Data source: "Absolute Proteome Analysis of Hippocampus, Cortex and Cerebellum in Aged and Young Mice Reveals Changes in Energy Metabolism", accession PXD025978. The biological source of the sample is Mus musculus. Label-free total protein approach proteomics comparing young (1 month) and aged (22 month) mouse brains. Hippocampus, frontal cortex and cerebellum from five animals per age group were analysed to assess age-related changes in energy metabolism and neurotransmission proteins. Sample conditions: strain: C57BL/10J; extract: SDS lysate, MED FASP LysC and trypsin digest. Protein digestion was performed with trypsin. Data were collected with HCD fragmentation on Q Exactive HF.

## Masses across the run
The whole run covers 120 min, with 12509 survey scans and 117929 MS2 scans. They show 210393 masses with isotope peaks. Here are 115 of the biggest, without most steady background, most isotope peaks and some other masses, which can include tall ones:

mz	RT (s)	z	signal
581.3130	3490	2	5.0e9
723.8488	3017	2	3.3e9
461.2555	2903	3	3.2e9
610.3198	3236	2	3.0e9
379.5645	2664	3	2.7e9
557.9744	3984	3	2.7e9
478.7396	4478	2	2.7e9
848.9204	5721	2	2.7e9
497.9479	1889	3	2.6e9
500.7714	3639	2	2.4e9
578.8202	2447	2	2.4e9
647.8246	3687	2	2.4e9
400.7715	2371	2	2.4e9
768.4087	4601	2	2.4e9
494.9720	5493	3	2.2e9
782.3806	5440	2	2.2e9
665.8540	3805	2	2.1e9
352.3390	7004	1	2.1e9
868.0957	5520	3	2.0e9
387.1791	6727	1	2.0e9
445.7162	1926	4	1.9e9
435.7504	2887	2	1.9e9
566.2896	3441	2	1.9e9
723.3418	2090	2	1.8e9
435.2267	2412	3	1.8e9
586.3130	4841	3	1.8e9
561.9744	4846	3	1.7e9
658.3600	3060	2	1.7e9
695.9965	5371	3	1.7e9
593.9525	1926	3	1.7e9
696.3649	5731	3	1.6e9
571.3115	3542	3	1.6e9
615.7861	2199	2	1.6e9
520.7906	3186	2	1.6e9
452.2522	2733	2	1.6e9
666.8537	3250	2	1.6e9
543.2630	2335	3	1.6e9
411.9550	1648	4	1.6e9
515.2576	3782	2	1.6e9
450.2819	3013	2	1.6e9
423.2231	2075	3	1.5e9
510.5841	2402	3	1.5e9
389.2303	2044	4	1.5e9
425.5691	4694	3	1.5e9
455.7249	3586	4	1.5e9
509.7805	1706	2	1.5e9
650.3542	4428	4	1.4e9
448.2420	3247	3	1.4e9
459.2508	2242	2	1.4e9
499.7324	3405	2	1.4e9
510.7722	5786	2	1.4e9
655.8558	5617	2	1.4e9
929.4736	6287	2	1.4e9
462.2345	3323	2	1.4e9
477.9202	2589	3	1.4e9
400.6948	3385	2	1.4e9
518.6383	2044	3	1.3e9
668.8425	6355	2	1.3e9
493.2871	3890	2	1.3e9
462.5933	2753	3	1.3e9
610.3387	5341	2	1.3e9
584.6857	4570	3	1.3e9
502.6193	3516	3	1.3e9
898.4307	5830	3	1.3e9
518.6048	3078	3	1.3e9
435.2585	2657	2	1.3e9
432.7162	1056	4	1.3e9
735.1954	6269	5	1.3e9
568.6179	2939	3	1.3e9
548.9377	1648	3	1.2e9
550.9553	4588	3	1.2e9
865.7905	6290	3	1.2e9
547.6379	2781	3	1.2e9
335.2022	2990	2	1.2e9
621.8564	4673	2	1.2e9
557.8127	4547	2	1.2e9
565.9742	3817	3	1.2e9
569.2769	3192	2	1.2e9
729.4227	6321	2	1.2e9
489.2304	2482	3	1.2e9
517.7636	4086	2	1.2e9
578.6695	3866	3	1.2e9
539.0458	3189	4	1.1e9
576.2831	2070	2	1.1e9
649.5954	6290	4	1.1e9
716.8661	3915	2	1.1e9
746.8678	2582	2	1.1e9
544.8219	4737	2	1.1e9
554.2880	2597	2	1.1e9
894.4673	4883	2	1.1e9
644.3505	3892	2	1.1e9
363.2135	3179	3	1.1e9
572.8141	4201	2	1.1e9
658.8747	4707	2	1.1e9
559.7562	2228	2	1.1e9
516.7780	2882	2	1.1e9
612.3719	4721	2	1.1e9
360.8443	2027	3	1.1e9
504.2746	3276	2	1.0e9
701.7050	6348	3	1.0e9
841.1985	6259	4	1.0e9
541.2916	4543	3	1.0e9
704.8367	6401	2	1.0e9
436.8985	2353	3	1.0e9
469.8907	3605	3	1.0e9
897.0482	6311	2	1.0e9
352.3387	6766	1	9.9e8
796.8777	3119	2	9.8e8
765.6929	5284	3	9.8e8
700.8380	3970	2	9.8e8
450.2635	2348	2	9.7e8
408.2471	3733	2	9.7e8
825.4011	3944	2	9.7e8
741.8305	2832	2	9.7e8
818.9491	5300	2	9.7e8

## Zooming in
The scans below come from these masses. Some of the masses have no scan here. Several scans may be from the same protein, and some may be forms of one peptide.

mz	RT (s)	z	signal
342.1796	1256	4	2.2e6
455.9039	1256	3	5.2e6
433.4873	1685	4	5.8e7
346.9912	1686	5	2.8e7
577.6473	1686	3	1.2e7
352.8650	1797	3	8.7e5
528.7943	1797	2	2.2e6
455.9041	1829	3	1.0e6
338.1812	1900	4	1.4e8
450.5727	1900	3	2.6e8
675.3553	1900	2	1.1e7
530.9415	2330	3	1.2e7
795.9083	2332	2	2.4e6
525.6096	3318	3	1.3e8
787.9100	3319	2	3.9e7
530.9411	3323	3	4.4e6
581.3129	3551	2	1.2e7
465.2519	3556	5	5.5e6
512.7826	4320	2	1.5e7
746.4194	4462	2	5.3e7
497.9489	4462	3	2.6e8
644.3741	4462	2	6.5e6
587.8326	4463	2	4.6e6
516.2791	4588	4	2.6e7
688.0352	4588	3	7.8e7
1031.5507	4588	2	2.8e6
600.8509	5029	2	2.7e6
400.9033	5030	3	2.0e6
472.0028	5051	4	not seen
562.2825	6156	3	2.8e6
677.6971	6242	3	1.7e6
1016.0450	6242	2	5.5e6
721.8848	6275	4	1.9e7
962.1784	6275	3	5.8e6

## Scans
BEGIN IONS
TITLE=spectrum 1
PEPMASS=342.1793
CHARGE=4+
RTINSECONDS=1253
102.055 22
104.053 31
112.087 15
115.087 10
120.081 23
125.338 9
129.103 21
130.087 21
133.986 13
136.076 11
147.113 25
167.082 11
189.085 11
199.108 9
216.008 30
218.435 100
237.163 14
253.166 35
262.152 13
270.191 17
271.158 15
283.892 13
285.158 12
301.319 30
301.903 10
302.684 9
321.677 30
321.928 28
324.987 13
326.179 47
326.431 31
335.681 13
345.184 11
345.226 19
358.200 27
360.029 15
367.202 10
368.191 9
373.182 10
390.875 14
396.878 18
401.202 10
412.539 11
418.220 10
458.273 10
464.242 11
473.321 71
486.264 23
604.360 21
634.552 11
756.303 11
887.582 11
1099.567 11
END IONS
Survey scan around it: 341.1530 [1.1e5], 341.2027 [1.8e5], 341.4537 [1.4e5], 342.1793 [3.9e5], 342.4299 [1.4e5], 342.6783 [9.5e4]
Best match: LRSEM[Oxidation]EMGLRK (high)
Source protein: Hexokinase-1 (Hk1, P17710)
Fragment matches: 147.113 y1, 473.321 y4, 237.163 y4^2, 604.360 y5, 302.684 y5^2, 367.202 y6^2, 270.191 b2, 486.264 b4, 129.103 y1-18, 130.087 y1-17, 358.200 y6-18^2, 253.166 b2-17, 458.273 a4, 326.179 precursor-64^4, 373.182 int. RSE, 102.055 E immonium, 104.053 M immonium, 112.087 R-17 immonium, 326.431 precursor-64^4 iso1

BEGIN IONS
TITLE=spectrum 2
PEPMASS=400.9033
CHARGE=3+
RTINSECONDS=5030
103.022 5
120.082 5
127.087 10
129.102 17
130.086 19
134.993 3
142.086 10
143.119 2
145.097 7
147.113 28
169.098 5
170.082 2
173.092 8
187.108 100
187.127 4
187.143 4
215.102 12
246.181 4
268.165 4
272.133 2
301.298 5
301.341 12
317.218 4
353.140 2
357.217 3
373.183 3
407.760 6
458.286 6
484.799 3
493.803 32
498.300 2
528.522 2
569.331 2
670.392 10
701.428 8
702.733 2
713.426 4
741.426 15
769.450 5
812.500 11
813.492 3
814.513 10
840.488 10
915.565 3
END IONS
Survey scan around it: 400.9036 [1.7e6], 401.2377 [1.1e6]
Best match: DVATLLRDAVK (high)
Source protein: Hexokinase-1 (Hk1, P17710)
Fragment matches: 147.113 y1, 246.181 y2, 317.218 y3, 701.428 y6, 814.513 y7, 407.760 y7^2, 915.565 y8, 458.286 y8^2, 493.803 y9^2, 215.102 b2, 769.450 b7, 129.102 y1-18, 130.086 y1-17, 484.799 y9-18^2, 187.108 a2, 145.097 int. AT-28, 173.092 int. AT, 272.133 int. RD, 498.300 int. LLRD

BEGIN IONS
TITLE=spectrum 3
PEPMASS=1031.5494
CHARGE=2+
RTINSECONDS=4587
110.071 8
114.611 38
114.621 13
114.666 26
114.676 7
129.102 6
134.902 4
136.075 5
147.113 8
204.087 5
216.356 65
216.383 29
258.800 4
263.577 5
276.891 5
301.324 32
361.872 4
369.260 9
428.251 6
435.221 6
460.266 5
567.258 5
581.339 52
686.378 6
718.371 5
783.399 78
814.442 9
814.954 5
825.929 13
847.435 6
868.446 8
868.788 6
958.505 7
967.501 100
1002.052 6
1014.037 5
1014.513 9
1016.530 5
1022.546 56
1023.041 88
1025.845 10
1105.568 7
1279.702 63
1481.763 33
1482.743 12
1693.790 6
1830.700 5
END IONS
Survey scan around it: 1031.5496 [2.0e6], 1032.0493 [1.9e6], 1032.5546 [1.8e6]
Best match: RLVPDSDVRFLLSESGSGK (fairly high)
Source protein: Hexokinase-1 (Hk1, P17710)
Fragment matches: 147.113 y1, 435.221 y5, 1279.702 y12, 1481.763 y14, 847.435 y16^2, 369.260 b3, 581.339 b5, 783.399 b7, 814.442 b14^2, 958.505 b18^2, 129.102 y1-18, 1022.546 precursor-18^2, 1023.041 precursor-17^2

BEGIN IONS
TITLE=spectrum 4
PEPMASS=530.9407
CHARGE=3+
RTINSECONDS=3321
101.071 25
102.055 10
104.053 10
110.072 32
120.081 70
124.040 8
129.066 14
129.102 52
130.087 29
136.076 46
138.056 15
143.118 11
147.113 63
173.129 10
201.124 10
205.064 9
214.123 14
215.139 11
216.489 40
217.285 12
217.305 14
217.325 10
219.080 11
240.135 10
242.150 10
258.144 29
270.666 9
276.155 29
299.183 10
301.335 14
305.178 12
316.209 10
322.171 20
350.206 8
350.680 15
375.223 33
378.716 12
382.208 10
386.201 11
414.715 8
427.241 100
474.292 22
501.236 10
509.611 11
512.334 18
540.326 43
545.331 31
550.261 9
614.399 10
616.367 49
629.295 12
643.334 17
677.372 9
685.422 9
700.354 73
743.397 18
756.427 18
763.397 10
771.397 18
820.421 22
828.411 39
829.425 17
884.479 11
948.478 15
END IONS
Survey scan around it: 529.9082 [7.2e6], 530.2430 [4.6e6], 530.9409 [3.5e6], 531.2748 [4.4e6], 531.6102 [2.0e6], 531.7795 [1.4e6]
Best match: RAAQLCGAGM[Oxidation]AAVVEK (high)
Source protein: Hexokinase-1 (Hk1, P17710)
Fragment matches: 147.113 y1, 276.155 y2, 375.223 y3, 474.292 y4, 545.331 y5, 616.367 y6, 763.397 y7, 382.208 y7^2, 820.421 y8, 948.478 y10, 299.183 b3, 427.241 b4, 214.123 b4^2, 540.326 b5, 270.666 b5^2, 643.334 b6, 322.171 b6^2, 700.354 b7, 350.680 b7^2, 771.397 b8, 386.201 b8^2, 828.411 b9, 414.715 b9^2, 129.102 y1-18, 130.087 y1-17, 258.144 y2-18, 350.206 y7-64^2, 756.427 y8-64, 884.479 y10-64, 550.261 b12-18^2, 512.334 a5, 743.397 a8, 509.611 precursor-64^3, 129.066 int. GA, 205.064 int. GM[Oxidation], 219.080 int. M[Oxidation]A, 242.150 int. QL, 101.071 Q immonium, 102.055 E immonium, 104.053 M immonium

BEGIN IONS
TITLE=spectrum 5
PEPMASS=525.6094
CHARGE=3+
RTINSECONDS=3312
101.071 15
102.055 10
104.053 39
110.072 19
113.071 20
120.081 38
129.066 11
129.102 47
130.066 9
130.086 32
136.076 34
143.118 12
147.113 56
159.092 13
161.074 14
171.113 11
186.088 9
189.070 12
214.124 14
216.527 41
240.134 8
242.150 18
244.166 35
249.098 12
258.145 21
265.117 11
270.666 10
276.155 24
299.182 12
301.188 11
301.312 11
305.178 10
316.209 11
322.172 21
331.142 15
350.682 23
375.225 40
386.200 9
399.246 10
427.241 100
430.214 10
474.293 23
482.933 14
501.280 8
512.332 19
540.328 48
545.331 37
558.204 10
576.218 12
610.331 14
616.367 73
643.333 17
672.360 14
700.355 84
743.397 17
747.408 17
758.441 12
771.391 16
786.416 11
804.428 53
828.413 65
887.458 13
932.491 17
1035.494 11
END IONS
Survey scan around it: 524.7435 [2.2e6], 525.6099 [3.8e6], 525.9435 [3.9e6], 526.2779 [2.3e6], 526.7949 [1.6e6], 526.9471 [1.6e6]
Relative to scan 4, this peptide measures about 15.99 Da lighter. Recurring here: that scan's b8^2, b9, y1, y2, y3, y4, y5 and y6. Shifted by that mass: that scan's y7 to 747.408, y8 to 804.428, y10 to 932.491.
Best match: RAAQLCGAGMAAVVEK (high)
Source protein: Hexokinase-1 (Hk1, P17710)
Fragment matches: 147.113 y1, 276.155 y2, 375.225 y3, 474.293 y4, 545.331 y5, 616.367 y6, 747.408 y7, 804.428 y8, 932.491 y10, 1035.494 y11, 299.182 b3, 427.241 b4, 214.124 b4^2, 540.328 b5, 270.666 b5^2, 643.333 b6, 322.172 b6^2, 700.355 b7, 350.682 b7^2, 771.391 b8, 386.200 b8^2, 828.413 b9, 129.102 y1-18, 130.086 y1-17, 258.145 y2-18, 130.066 y2-17^2, 786.416 y8-18, 399.246 a4, 512.332 a5, 672.360 a7, 743.397 a8, 129.066 int. GA, 143.118 int. AV-28, 161.074 int. GM-28, 171.113 int. AV, 186.088 int. GAG, 189.070 int. GM, 242.150 int. QL, 331.142 int. AGMA, 101.071 Q immonium, 102.055 E immonium, 104.053 M immonium

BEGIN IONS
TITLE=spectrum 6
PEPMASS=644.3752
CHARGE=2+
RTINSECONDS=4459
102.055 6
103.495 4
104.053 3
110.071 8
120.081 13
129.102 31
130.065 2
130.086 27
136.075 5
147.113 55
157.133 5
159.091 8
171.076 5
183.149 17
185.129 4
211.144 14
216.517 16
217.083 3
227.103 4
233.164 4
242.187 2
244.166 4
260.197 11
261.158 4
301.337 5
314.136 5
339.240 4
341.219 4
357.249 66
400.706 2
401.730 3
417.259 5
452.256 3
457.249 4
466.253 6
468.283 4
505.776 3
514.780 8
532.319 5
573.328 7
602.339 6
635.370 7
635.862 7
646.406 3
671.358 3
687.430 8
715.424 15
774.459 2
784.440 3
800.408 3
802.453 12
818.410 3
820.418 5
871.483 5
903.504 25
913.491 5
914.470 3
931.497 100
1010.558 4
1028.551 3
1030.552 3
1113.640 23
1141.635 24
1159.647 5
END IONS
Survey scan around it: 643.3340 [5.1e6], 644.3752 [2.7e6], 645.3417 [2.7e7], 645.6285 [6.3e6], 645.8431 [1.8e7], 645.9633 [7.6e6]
Best match: LFRGQISEPLK (high)
Source protein: Hexokinase-1 (Hk1, P17710)
Fragment matches: 147.113 y1, 260.197 y2, 357.249 y3, 573.328 y5, 871.483 y8, 261.158 b2, 417.259 b3, 602.339 b5, 715.424 b6, 802.453 b7, 401.730 b7^2, 931.497 b8, 466.253 b8^2, 1028.551 b9, 514.780 b9^2, 1141.635 b10, 129.102 y1-18, 130.086 y1-17, 242.187 y2-18, 339.240 y3-18, 468.283 y4-18, 784.440 b7-18, 913.491 b8-18, 914.470 b8-17, 505.776 b9-18^2, 233.164 a2, 687.430 a6, 774.459 a7, 903.504 a8, 1113.640 a10, 635.370 precursor-18^2, 635.862 precursor-17^2, 183.149 int. PL-28, 211.144 int. PL, 217.083 int. SE, 227.103 int. EP, 314.136 int. SEP, 102.055 E immonium, 120.081 F immonium

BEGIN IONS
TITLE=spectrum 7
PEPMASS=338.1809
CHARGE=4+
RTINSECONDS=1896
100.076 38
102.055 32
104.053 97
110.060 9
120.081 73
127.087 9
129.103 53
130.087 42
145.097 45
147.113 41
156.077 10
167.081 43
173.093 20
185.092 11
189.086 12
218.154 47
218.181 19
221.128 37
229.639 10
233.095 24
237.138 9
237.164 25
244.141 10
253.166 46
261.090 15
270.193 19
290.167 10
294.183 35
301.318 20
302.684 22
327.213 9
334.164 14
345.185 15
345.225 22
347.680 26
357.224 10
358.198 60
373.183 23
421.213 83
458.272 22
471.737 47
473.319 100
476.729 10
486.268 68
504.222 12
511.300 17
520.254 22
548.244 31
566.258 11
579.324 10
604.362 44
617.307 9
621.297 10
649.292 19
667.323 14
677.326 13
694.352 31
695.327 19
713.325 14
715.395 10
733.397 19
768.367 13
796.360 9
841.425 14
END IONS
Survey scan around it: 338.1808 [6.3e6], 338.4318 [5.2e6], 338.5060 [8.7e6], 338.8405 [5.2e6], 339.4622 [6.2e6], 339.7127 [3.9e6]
Compared with scan 1, the neutral mass is about 15.99 Da lighter. The peaks in common include that scan's b2, b4, y1, y4, y4^2, y5 and y5^2.
Best match: LRSEMEMGLRK (high)
Source protein: Hexokinase-1 (Hk1, P17710)
Fragment matches: 147.113 y1, 473.319 y4, 237.164 y4^2, 604.362 y5, 302.684 y5^2, 733.397 y6, 270.193 b2, 357.224 b3, 486.268 b4, 617.307 b5, 129.103 y1-18, 130.087 y1-17, 715.395 y6-18, 358.198 y6-18^2, 253.166 b2-17, 127.087 b2-17^2, 458.272 a4, 327.213 int. GLR, 373.183 int. RSE, 504.222 int. RSEM, 102.055 E immonium, 104.053 M immonium

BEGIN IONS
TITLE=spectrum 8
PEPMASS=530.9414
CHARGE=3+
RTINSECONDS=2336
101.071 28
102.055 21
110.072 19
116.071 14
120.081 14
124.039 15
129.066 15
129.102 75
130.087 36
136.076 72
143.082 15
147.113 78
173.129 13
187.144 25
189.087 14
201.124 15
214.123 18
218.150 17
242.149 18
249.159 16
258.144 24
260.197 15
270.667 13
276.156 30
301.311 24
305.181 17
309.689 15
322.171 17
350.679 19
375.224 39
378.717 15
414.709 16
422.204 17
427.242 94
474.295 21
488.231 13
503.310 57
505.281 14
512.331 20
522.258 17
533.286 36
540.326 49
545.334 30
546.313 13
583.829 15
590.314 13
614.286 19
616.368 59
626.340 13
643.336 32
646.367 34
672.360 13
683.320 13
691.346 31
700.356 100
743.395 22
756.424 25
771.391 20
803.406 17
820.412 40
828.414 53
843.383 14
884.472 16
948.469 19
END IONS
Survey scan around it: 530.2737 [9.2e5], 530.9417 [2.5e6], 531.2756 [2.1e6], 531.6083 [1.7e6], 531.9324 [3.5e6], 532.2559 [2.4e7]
The same precursor as scan 4, but 16 min earlier. The peaks in common include that scan's b9, b9^2, y1, y2, y3, y4, y5 and y6.
Best match: RAAQLCGAGM[Oxidation]AAVVEK (high)
Source protein: Hexokinase-1 (Hk1, P17710)
Fragment matches: 147.113 y1, 276.156 y2, 375.224 y3, 474.295 y4, 545.334 y5, 616.368 y6, 427.242 b4, 214.123 b4^2, 540.326 b5, 270.667 b5^2, 643.336 b6, 322.171 b6^2, 700.356 b7, 350.679 b7^2, 771.391 b8, 828.414 b9, 414.709 b9^2, 488.231 b10^2, 129.102 y1-18, 130.087 y1-17, 258.144 y2-18, 756.424 y8-64, 512.331 a5, 672.360 a7, 743.395 a8, 129.066 int. GA, 143.082 int. AA, 242.149 int. QL, 101.071 Q immonium, 102.055 E immonium

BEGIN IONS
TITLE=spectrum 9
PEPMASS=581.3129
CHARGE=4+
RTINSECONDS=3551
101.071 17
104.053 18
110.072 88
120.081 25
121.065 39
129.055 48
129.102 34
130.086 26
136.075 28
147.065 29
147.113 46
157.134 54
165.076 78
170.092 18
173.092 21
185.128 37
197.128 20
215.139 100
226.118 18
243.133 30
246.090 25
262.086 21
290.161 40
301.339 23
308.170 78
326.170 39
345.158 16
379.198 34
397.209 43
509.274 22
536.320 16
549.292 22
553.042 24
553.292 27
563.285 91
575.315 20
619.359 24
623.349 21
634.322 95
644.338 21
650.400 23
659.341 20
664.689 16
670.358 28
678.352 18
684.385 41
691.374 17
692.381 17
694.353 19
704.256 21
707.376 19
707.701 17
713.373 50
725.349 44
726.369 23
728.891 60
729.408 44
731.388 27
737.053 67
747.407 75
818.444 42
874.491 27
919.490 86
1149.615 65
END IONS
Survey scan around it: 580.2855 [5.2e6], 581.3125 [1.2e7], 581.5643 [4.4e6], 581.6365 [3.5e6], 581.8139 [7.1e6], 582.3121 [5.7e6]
Best match: LAEQHRQIEETLSHFRLSK (fairly high)
Source protein: Hexokinase-1 (Hk1, P17710)
Fragment matches: 147.113 y1, 650.400 y5, 874.491 y7, 670.358 y16^3, 713.373 y17^3, 737.053 y18^3, 553.042 y18^4, 185.128 b2, 553.292 b9^2, 659.341 b16^3, 129.102 y1-18, 130.086 y1-17, 157.134 a2, 101.071 Q immonium, 110.072 H immonium, 120.081 F immonium
Likely also present: EITALAPSTMK (2+, m/z 581.31): 243.133 b2, 379.198 y3, 563.285 y5, 634.322 y6, 747.407 y7, 818.444 y8, 919.490 y9

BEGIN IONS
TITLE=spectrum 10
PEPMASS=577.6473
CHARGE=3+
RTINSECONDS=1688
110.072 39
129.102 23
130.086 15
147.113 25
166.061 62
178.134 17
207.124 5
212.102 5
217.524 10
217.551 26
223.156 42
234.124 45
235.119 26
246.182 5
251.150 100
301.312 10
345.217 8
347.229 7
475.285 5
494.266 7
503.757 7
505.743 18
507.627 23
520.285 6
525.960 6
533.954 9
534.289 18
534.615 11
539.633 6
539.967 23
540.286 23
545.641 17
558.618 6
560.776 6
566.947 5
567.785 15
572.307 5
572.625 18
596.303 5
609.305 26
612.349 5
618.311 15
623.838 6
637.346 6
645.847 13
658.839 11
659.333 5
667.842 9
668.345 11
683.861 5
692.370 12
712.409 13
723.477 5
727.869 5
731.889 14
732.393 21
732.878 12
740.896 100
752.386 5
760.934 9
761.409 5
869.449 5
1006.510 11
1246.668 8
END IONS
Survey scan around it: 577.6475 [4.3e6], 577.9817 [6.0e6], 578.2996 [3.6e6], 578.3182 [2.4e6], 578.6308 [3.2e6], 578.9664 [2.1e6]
Best match: LHPHFSRIMHQTVK (high)
Source protein: Hexokinase-1 (Hk1, P17710)
Fragment matches: 147.113 y1, 246.182 y2, 347.229 y3, 475.285 y4, 612.349 y5, 1246.668 y10, 623.838 y10^2, 692.370 y11^2, 740.896 y12^2, 494.266 y12^3, 251.150 b2, 129.102 y1-18, 130.086 y1-17, 731.889 y12-18^2, 732.393 y12-17^2, 683.861 b11-18^2, 223.156 a2, 110.072 H immonium

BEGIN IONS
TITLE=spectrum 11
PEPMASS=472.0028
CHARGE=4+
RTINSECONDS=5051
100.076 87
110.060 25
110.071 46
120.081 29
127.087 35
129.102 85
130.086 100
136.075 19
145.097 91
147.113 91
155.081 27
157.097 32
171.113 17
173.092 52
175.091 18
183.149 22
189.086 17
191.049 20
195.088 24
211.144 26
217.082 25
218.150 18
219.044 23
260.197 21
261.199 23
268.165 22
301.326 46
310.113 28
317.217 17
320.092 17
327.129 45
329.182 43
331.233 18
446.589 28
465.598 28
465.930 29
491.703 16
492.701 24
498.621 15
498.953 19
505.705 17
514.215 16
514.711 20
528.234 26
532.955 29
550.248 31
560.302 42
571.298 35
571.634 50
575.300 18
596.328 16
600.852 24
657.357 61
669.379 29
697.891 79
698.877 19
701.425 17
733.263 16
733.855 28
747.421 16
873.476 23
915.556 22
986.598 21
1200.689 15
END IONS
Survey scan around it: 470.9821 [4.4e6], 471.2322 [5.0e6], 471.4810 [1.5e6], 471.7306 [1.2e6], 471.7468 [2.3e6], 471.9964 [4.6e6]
Best match: ATDCVGHDVATLLRDAVK selected as M+1 (fairly high)
Source protein: Hexokinase-1 (Hk1, P17710)
Fragment matches: 147.113 y1, 317.217 y3, 701.425 y6, 915.556 y8, 986.598 y9, 1200.689 y11, 600.852 y11^2, 669.379 y12^2, 446.589 y12^3, 697.891 y13^2, 465.598 y13^3, 747.421 y14^2, 498.621 y14^3, 532.955 y15^3, 571.298 y16^3, 173.092 b2, 129.102 y1-18, 130.086 y1-17, 155.081 b2-18, 145.097 a2, 310.113 int. GHD, 320.092 int. TDC, 110.071 H immonium, 465.930 y13^3 iso1, 498.953 y14^3 iso1, 571.634 y16^3 iso1

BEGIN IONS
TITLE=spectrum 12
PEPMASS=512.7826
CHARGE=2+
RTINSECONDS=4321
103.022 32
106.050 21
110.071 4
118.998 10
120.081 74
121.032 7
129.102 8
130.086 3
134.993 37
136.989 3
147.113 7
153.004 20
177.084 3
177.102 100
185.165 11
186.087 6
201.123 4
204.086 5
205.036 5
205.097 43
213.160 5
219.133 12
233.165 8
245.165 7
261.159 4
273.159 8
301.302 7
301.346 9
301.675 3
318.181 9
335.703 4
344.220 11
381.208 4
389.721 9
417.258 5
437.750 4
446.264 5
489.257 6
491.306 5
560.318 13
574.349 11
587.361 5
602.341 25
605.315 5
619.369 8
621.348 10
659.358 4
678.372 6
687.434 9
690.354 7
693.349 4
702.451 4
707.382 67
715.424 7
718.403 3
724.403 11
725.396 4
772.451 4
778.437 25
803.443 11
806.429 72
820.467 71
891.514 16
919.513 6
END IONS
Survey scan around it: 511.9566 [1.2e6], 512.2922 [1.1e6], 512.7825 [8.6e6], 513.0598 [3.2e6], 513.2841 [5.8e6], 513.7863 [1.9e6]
Best match: GFLFRGQIS (high)
Source protein: Hexokinase-1 (Hk1, P17710)
Fragment matches: 106.050 y1, 219.133 y2, 560.318 y5, 707.382 y6, 820.467 y7, 205.097 b2, 318.181 b3, 621.348 b5, 678.372 b6, 806.429 b7, 919.513 b8, 201.123 y2-18, 690.354 y6-17, 803.443 y7-17, 177.102 a2, 778.437 a7, 891.514 a8, 186.087 int. GQ, 233.165 int. FL-28, 261.159 int. FL, 417.258 int. LFR, 489.257 int. FRGQ, 120.081 F immonium

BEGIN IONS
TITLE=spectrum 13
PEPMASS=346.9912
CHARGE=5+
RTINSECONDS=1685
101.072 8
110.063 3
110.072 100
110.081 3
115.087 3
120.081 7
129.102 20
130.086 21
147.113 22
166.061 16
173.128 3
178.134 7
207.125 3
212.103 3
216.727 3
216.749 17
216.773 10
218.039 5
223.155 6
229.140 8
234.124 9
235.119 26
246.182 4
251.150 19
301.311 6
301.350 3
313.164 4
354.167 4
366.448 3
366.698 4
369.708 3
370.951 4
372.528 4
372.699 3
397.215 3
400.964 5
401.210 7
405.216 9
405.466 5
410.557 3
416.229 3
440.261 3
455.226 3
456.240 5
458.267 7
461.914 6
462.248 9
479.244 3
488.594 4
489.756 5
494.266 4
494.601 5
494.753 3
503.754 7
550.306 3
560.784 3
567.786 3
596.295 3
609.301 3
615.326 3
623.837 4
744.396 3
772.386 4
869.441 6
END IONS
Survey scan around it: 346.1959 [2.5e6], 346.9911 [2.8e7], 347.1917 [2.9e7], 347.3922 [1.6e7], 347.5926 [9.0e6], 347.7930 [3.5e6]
Same neutral mass as scan 10, at another charge and at about the same time. Recurring here: that scan's b2, y1, y2, y10^2 and y12^3.
Best match: LHPHFSRIMHQTVK (high)
Source protein: Hexokinase-1 (Hk1, P17710)
Fragment matches: 147.113 y1, 246.182 y2, 550.306 y9^2, 623.837 y10^2, 416.229 y10^3, 461.914 y11^3, 494.266 y12^3, 251.150 b2, 129.102 y1-18, 130.086 y1-17, 229.140 y4-18^2, 615.326 y10-17^2, 223.155 a2, 207.125 int. HP-28, 235.119 int. HP, 101.072 Q immonium, 110.072 H immonium, 120.081 F immonium, 462.248 y11^3 iso1, 494.601 y12^3 iso1

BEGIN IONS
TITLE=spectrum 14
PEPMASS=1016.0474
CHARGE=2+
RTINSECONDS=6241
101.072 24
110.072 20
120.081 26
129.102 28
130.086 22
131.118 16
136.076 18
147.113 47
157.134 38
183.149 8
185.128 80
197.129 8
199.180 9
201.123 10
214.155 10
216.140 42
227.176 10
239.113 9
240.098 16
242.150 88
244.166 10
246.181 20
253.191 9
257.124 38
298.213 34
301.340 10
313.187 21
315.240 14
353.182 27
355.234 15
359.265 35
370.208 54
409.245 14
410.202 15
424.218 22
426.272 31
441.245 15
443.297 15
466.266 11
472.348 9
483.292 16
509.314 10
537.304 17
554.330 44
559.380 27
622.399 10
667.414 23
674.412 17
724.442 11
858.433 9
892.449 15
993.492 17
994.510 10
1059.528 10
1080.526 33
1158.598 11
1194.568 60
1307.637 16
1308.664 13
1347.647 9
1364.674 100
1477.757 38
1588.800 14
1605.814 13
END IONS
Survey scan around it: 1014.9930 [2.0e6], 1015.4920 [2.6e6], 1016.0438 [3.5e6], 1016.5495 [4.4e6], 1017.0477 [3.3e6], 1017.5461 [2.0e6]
Best match: AILQQLGLNSTCDDSILVK (high)
Source protein: Hexokinase-1 (Hk1, P17710)
Fragment matches: 147.113 y1, 246.181 y2, 359.265 y3, 472.348 y4, 559.380 y5, 674.412 y6, 892.449 y8, 993.492 y9, 1080.526 y10, 1194.568 y11, 1364.674 y13, 1477.757 y14, 1605.814 y15, 185.128 b2, 298.213 b3, 426.272 b4, 554.330 b5, 667.414 b6, 724.442 b7, 129.102 y1-18, 130.086 y1-17, 1347.647 y13-17, 1588.800 y15-17, 858.433 y16-18^2, 409.245 b4-17, 537.304 b5-17, 157.134 a2, 199.180 int. IL-28, 201.123 int. SI, 214.155 int. LQ-28, 227.176 int. IL, 242.150 int. LQ, 257.124 int. QQ, 355.234 int. ILQ, 370.208 int. LQQ, 483.292 int. ILQQ, 101.072 Q immonium

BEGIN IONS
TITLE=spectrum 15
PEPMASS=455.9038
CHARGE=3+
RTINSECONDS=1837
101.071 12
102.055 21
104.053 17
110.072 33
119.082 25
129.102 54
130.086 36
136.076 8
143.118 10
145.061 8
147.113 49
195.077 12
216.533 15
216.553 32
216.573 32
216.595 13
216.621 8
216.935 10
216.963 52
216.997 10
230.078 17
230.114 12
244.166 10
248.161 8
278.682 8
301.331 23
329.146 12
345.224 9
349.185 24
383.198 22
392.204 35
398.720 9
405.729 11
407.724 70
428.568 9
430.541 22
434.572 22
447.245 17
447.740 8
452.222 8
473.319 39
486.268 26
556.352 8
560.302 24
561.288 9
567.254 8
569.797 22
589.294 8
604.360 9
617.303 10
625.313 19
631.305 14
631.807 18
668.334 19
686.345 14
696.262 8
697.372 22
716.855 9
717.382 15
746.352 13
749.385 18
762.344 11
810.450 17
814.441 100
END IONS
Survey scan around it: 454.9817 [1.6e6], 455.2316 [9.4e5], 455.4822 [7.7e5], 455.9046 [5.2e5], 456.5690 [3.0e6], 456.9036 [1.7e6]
The same neutral mass as scan 1, at another charge, but 10 min later. A modification may sit on another residue here, which would move the fragments between the two sites. The peaks in common include scan 1's b4, y1 and y4.
Best match: LRSEMEM[Oxidation]GLRK (low); alternatively LRSEM[Oxidation]EMGLRK (low)
Source protein: Hexokinase-1 (Hk1, P17710)
Fragment matches for the leading candidate: 147.113 y1, 473.319 y4, 749.385 y6, 486.268 b4, 617.303 b5, 746.352 b6, 129.102 y1-18, 130.086 y1-17, 556.352 y5-64, 434.572 precursor-64^3, 102.055 E immonium, 104.053 M immonium

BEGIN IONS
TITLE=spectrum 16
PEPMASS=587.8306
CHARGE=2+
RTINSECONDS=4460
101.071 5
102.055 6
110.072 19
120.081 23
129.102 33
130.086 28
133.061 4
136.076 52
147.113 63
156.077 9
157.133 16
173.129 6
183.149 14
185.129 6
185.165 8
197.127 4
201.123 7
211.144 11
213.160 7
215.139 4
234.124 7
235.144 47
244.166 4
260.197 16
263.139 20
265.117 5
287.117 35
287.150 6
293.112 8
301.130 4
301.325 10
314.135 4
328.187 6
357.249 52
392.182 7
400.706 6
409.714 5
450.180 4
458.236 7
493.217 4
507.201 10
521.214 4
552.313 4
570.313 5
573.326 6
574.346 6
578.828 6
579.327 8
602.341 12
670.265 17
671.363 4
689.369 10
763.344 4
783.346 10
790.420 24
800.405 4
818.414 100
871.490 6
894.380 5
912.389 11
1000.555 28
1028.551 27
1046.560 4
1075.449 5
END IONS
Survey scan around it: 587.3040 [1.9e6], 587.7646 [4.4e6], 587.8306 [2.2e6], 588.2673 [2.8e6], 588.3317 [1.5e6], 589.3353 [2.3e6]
Compared with scan 6, this peptide measures about 113.09 Da lighter. The two peak together, so the shorter may have broken off the longer in the ion source. The peaks in common include that scan's y1, y2, y3, y5 and y8. Shifted by that mass, divided by the ion's charge: that scan's b6 to 602.341 (b5 here), b7 to 689.369 (b6 here), b8 to 818.414 (b7 here), b8^2 to 409.714 (b7^2 here), b9^2 to 458.236 (b8^2 here).
Best match: FRGQISEPLK (high)
Source protein: Hexokinase-1 (Hk1, P17710)
Fragment matches: 147.113 y1, 260.197 y2, 357.249 y3, 573.326 y5, 871.490 y8, 602.341 b5, 689.369 b6, 818.414 b7, 409.714 b7^2, 458.236 b8^2, 1028.551 b9, 129.102 y1-18, 130.086 y1-17, 287.150 b2-17, 671.363 b6-18, 800.405 b7-18, 400.706 b7-18^2, 574.346 a5, 790.420 a7, 1000.555 a9, 578.828 precursor-18^2, 173.129 int. IS-28, 183.149 int. PL-28, 201.123 int. IS, 211.144 int. PL, 314.135 int. SEP, 101.071 Q immonium, 102.055 E immonium, 120.081 F immonium, 579.327 precursor-18^2 iso1

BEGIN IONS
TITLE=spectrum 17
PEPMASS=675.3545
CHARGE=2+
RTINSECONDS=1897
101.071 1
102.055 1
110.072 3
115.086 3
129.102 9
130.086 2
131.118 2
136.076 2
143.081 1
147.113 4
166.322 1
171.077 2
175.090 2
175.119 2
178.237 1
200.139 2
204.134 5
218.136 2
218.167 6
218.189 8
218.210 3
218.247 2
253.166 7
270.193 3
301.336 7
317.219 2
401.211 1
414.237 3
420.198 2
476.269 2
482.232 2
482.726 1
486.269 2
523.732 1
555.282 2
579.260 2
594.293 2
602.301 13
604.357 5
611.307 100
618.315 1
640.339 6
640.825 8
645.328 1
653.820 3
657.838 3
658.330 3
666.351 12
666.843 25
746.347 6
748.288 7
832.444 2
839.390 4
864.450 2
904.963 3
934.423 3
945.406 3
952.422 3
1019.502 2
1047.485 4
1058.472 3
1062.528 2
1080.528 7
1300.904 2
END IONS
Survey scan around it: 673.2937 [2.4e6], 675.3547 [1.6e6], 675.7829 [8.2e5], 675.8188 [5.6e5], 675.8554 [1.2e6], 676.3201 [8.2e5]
Same neutral mass as scan 7, at another charge and at about the same time. The peaks in common include scan 7's b2, b4, y1 and y5.
Best match: LRSEMEMGLRK (high)
Source protein: Hexokinase-1 (Hk1, P17710)
Fragment matches: 147.113 y1, 604.357 y5, 864.450 y7, 1080.528 y9, 270.193 b2, 486.269 b4, 746.347 b6, 934.423 b8, 1047.485 b9, 602.301 b10^2, 129.102 y1-18, 130.086 y1-17, 1062.528 y9-18, 253.166 b2-17, 1019.502 a9, 666.351 precursor-18^2, 666.843 precursor-17^2, 102.055 E immonium

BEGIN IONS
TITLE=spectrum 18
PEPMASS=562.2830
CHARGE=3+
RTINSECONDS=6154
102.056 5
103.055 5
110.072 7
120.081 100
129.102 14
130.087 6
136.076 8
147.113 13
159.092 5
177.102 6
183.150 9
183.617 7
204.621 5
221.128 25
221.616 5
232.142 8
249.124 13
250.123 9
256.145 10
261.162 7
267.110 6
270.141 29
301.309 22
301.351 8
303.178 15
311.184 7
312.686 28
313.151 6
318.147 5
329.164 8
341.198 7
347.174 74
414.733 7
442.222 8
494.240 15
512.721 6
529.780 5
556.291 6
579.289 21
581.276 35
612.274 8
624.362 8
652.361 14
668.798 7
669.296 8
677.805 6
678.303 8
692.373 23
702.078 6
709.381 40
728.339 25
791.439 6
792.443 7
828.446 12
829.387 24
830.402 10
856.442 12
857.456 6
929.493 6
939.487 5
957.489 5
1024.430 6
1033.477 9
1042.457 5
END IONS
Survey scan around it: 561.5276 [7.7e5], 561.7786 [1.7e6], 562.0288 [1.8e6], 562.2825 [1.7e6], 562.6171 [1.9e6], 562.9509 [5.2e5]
Best match: GPRMPLGFTFSFPCK (high)
Source protein: Hexokinase-1 (Hk1, P17710)
Fragment matches: 147.113 y1, 250.123 y2, 347.174 y3, 494.240 y4, 581.276 y5, 728.339 y6, 829.387 y7, 1033.477 y9, 311.184 b3, 442.222 b4, 221.616 b4^2, 270.141 b5^2, 652.361 b6, 709.381 b7, 856.442 b8, 957.489 b9, 129.102 y1-18, 130.087 y1-17, 329.164 y3-18, 939.487 b9-18, 624.362 a6, 221.128 int. FT-28, 249.124 int. FT, 120.081 F immonium

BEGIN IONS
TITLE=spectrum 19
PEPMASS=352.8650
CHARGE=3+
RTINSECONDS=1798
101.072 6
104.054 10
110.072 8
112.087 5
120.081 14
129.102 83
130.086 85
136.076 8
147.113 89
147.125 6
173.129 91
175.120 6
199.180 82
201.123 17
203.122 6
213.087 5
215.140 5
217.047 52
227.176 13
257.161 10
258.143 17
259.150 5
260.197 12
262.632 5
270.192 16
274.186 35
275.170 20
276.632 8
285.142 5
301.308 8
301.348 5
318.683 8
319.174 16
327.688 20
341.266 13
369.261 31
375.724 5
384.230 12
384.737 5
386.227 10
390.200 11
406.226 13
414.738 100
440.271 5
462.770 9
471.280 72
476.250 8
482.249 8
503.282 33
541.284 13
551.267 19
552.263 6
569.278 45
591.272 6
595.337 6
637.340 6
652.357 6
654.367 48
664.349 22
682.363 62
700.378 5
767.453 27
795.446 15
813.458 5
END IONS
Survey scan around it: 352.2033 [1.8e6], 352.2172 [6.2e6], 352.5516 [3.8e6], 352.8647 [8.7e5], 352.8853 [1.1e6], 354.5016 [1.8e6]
Relative to scan 3, this peptide measures about 1005.51 Da lighter. Recurring here: that scan's b3. Moved by the same mass: that scan's y12 to 274.186 (y2 here), y14 to 476.250 (y4 here).
Best match: RLVPDSDVR (fairly high)
Source protein: Hexokinase-1 (Hk1, P17710)
Fragment matches: 175.120 y1, 274.186 y2, 476.250 y4, 591.272 y5, 270.192 b2, 369.261 b3, 257.161 y2-17, 341.266 a3, 112.087 R-17 immonium

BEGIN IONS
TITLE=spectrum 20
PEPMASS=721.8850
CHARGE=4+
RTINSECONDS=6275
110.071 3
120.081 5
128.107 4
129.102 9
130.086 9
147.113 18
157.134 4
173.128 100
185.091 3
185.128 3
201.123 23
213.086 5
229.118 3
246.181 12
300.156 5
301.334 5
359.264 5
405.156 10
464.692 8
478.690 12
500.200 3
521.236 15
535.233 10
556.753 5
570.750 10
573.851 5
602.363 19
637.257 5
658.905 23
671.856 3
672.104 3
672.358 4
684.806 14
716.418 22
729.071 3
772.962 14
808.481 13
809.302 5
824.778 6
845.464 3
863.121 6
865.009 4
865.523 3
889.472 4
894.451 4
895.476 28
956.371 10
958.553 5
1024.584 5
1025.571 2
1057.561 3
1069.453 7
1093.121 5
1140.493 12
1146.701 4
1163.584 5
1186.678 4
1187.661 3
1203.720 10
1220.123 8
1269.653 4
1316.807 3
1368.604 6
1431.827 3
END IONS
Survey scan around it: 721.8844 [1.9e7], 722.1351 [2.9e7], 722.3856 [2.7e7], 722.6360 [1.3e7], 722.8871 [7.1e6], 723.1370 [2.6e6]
Best match: SIPDGTEHGDFLALDLGGTNFRVLLVK (high)
Source protein: Hexokinase-1 (Hk1, P17710)
Fragment matches: 147.113 y1, 246.181 y2, 359.264 y3, 1146.701 y10, 573.851 y10^2, 1203.720 y11, 602.363 y11^2, 1316.807 y12, 658.905 y12^2, 1431.827 y13, 716.418 y13^2, 772.962 y14^2, 808.481 y15^2, 1024.584 y19^2, 729.071 y20^3, 824.778 y23^3, 863.121 y24^3, 895.476 y25^3, 671.856 y25^4, 201.123 b2, 129.102 y1-18, 130.086 y1-17, 173.128 a2, 157.134 int. LA-28, 185.091 int. PD-28, 185.128 int. LA, 213.086 int. PD, 229.118 int. LD, 300.156 int. ALD, 500.200 int. PDGTE, 637.257 int. PDGTEH, 110.071 H immonium, 120.081 F immonium, 672.104 y25^4 iso1, 672.358 y25^4 iso2

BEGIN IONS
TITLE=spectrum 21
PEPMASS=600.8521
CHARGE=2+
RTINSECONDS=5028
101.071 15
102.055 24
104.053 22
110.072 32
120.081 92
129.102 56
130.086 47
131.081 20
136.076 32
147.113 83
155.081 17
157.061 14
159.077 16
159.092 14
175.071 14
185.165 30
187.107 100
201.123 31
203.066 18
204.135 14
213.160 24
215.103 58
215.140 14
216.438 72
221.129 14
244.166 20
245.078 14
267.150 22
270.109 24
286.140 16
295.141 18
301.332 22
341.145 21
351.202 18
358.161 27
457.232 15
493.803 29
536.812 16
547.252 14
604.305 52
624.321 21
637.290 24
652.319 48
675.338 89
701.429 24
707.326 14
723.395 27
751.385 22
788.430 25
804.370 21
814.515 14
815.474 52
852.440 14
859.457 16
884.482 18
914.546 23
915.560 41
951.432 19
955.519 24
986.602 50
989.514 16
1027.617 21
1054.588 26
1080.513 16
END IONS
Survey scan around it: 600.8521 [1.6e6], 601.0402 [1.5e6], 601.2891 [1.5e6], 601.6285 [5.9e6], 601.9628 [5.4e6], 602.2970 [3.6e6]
Same neutral mass as scan 2, at another charge and at about the same time. Shared peaks include scan 2's b2, y1, y6, y7, y8 and y9^2.
Best match: DVATLLRDAVK (high)
Source protein: Hexokinase-1 (Hk1, P17710)
Fragment matches: 147.113 y1, 701.429 y6, 814.515 y7, 915.560 y8, 986.602 y9, 493.803 y9^2, 215.103 b2, 286.140 b3, 884.482 b8, 955.519 b9, 1054.588 b10, 129.102 y1-18, 130.086 y1-17, 187.107 a2

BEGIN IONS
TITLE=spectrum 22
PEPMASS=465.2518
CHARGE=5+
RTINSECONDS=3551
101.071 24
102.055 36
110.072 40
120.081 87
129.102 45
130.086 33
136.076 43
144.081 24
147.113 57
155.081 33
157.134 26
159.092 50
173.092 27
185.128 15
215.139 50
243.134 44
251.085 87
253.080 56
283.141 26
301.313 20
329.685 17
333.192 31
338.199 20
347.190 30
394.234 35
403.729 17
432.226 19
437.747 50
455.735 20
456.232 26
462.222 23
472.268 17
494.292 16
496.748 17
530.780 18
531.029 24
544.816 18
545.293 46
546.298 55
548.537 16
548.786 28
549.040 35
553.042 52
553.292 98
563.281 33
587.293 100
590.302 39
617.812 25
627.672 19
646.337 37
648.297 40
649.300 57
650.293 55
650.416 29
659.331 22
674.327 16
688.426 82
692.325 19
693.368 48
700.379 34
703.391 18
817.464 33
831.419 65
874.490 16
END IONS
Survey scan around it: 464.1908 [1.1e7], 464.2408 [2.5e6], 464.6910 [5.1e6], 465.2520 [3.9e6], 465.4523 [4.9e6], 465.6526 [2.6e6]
Same neutral mass as scan 9, at another charge and at about the same time. Shared peaks include that scan's b2, b9^2, b16^3, y1 and y7.
Best match: LAEQHRQIEETLSHFRLSK (high)
Source protein: Hexokinase-1 (Hk1, P17710)
Fragment matches: 147.113 y1, 394.234 y6^2, 874.490 y7, 437.747 y7^2, 494.292 y8^2, 544.816 y9^2, 627.672 y15^3, 185.128 b2, 432.226 b7^2, 553.292 b9^2, 617.812 b10^2, 659.331 b16^3, 129.102 y1-18, 130.086 y1-17, 157.134 a2, 101.071 Q immonium, 102.055 E immonium, 110.072 H immonium, 120.081 F immonium
Likely also present: ATRFNLETEWK (3+, m/z 465.57): 173.092 b2, 333.192 y2, 563.281 y4, 590.302 b5, 692.325 y5, 703.391 b6

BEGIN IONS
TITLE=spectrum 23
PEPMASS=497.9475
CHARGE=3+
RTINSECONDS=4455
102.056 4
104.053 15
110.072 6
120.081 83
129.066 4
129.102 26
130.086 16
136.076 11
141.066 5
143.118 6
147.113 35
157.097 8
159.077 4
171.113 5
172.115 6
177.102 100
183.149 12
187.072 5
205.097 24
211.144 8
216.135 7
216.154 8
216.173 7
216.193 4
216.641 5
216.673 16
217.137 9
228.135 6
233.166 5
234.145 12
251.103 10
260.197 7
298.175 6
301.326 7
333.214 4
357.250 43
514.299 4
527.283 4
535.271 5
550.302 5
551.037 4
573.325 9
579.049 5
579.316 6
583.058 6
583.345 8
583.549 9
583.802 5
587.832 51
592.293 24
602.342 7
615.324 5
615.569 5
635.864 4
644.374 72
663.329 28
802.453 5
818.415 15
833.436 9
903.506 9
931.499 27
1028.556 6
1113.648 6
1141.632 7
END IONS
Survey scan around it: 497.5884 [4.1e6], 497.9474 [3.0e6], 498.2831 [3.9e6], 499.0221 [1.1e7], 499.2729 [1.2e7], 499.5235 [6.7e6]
Relative to scan 6, this peptide measures about 204.08 Da heavier. The two peak together, so the shorter may have broken off the longer in the ion source. Recurring here: that scan's y1, y2, y3 and y5.
Best match: GFLFRGQISEPLK (high)
Source protein: Hexokinase-1 (Hk1, P17710)
Fragment matches: 147.113 y1, 260.197 y2, 357.250 y3, 573.325 y5, 514.299 y9^2, 587.832 y10^2, 644.374 y11^2, 205.097 b2, 129.102 y1-18, 130.086 y1-17, 579.316 y10-17^2, 635.864 y11-17^2, 177.102 a2, 183.149 int. PL-28, 211.144 int. PL, 102.056 E immonium, 120.081 F immonium
Likely also present: ADIGVAMGIAGSDVSK (3+, m/z 497.59): 187.072 b2, 234.145 y2, 333.214 y3, 527.283 b6, 535.271 y5, 592.293 y6, 663.329 y7, 833.436 y9

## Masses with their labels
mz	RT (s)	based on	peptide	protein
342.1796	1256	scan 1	LRSEM[Oxidation]EMGLRK	Hk1
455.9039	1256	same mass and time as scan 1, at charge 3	LRSEM[Oxidation]EMGLRK	Hk1
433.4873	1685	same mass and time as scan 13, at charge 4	LHPHFSRIMHQTVK	Hk1
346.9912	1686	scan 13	LHPHFSRIMHQTVK	Hk1
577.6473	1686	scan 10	LHPHFSRIMHQTVK	Hk1
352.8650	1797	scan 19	RLVPDSDVR	Hk1
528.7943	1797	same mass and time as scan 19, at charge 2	RLVPDSDVR	Hk1
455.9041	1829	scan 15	LRSEMEM[Oxidation]GLRK (site uncertain)	Hk1
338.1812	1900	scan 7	LRSEMEMGLRK	Hk1
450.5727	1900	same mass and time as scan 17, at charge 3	LRSEMEMGLRK	Hk1
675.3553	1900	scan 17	LRSEMEMGLRK	Hk1
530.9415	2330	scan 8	RAAQLCGAGM[Oxidation]AAVVEK	Hk1
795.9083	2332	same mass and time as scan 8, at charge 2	RAAQLCGAGM[Oxidation]AAVVEK	Hk1
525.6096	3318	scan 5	RAAQLCGAGMAAVVEK	Hk1
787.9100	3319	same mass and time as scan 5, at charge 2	RAAQLCGAGMAAVVEK	Hk1
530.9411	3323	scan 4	RAAQLCGAGM[Oxidation]AAVVEK	Hk1
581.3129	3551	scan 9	LAEQHRQIEETLSHFRLSK	Hk1
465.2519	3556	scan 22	LAEQHRQIEETLSHFRLSK	Hk1
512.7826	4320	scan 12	GFLFRGQIS	Hk1
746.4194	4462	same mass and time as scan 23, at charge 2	GFLFRGQISEPLK	Hk1
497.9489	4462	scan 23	GFLFRGQISEPLK	Hk1
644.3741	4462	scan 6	LFRGQISEPLK	Hk1
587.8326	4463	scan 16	FRGQISEPLK	Hk1
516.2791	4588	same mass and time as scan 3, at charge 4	RLVPDSDVRFLLSESGSGK	Hk1
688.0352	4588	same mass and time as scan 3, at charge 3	RLVPDSDVRFLLSESGSGK	Hk1
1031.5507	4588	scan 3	RLVPDSDVRFLLSESGSGK	Hk1
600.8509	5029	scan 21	DVATLLRDAVK	Hk1
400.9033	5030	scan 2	DVATLLRDAVK	Hk1
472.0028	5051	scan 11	ATDCVGHDVATLLRDAVK selected as M+1	Hk1
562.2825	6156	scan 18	GPRMPLGFTFSFPCK	Hk1
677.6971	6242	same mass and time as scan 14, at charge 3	AILQQLGLNSTCDDSILVK	Hk1
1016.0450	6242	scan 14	AILQQLGLNSTCDDSILVK	Hk1
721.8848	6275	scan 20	SIPDGTEHGDFLALDLGGTNFRVLLVK	Hk1
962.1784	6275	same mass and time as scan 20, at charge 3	SIPDGTEHGDFLALDLGGTNFRVLLVK	Hk1

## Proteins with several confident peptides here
- Scans 1, 2, 3, 4, 5, 6, 7, 8, 9, 10, 11, 12, 13, 14, 15, 16, 17, 18, 19, 20, 21, 22 and 23: 15 peptides of Hexokinase-1 (Hk1, P17710). These scans cover residues 489-507, 519-537, 547-557, 574-600, 649-663, 681-698, 821-833, 858-876, 885-900 and 923-936 of its 974 residues.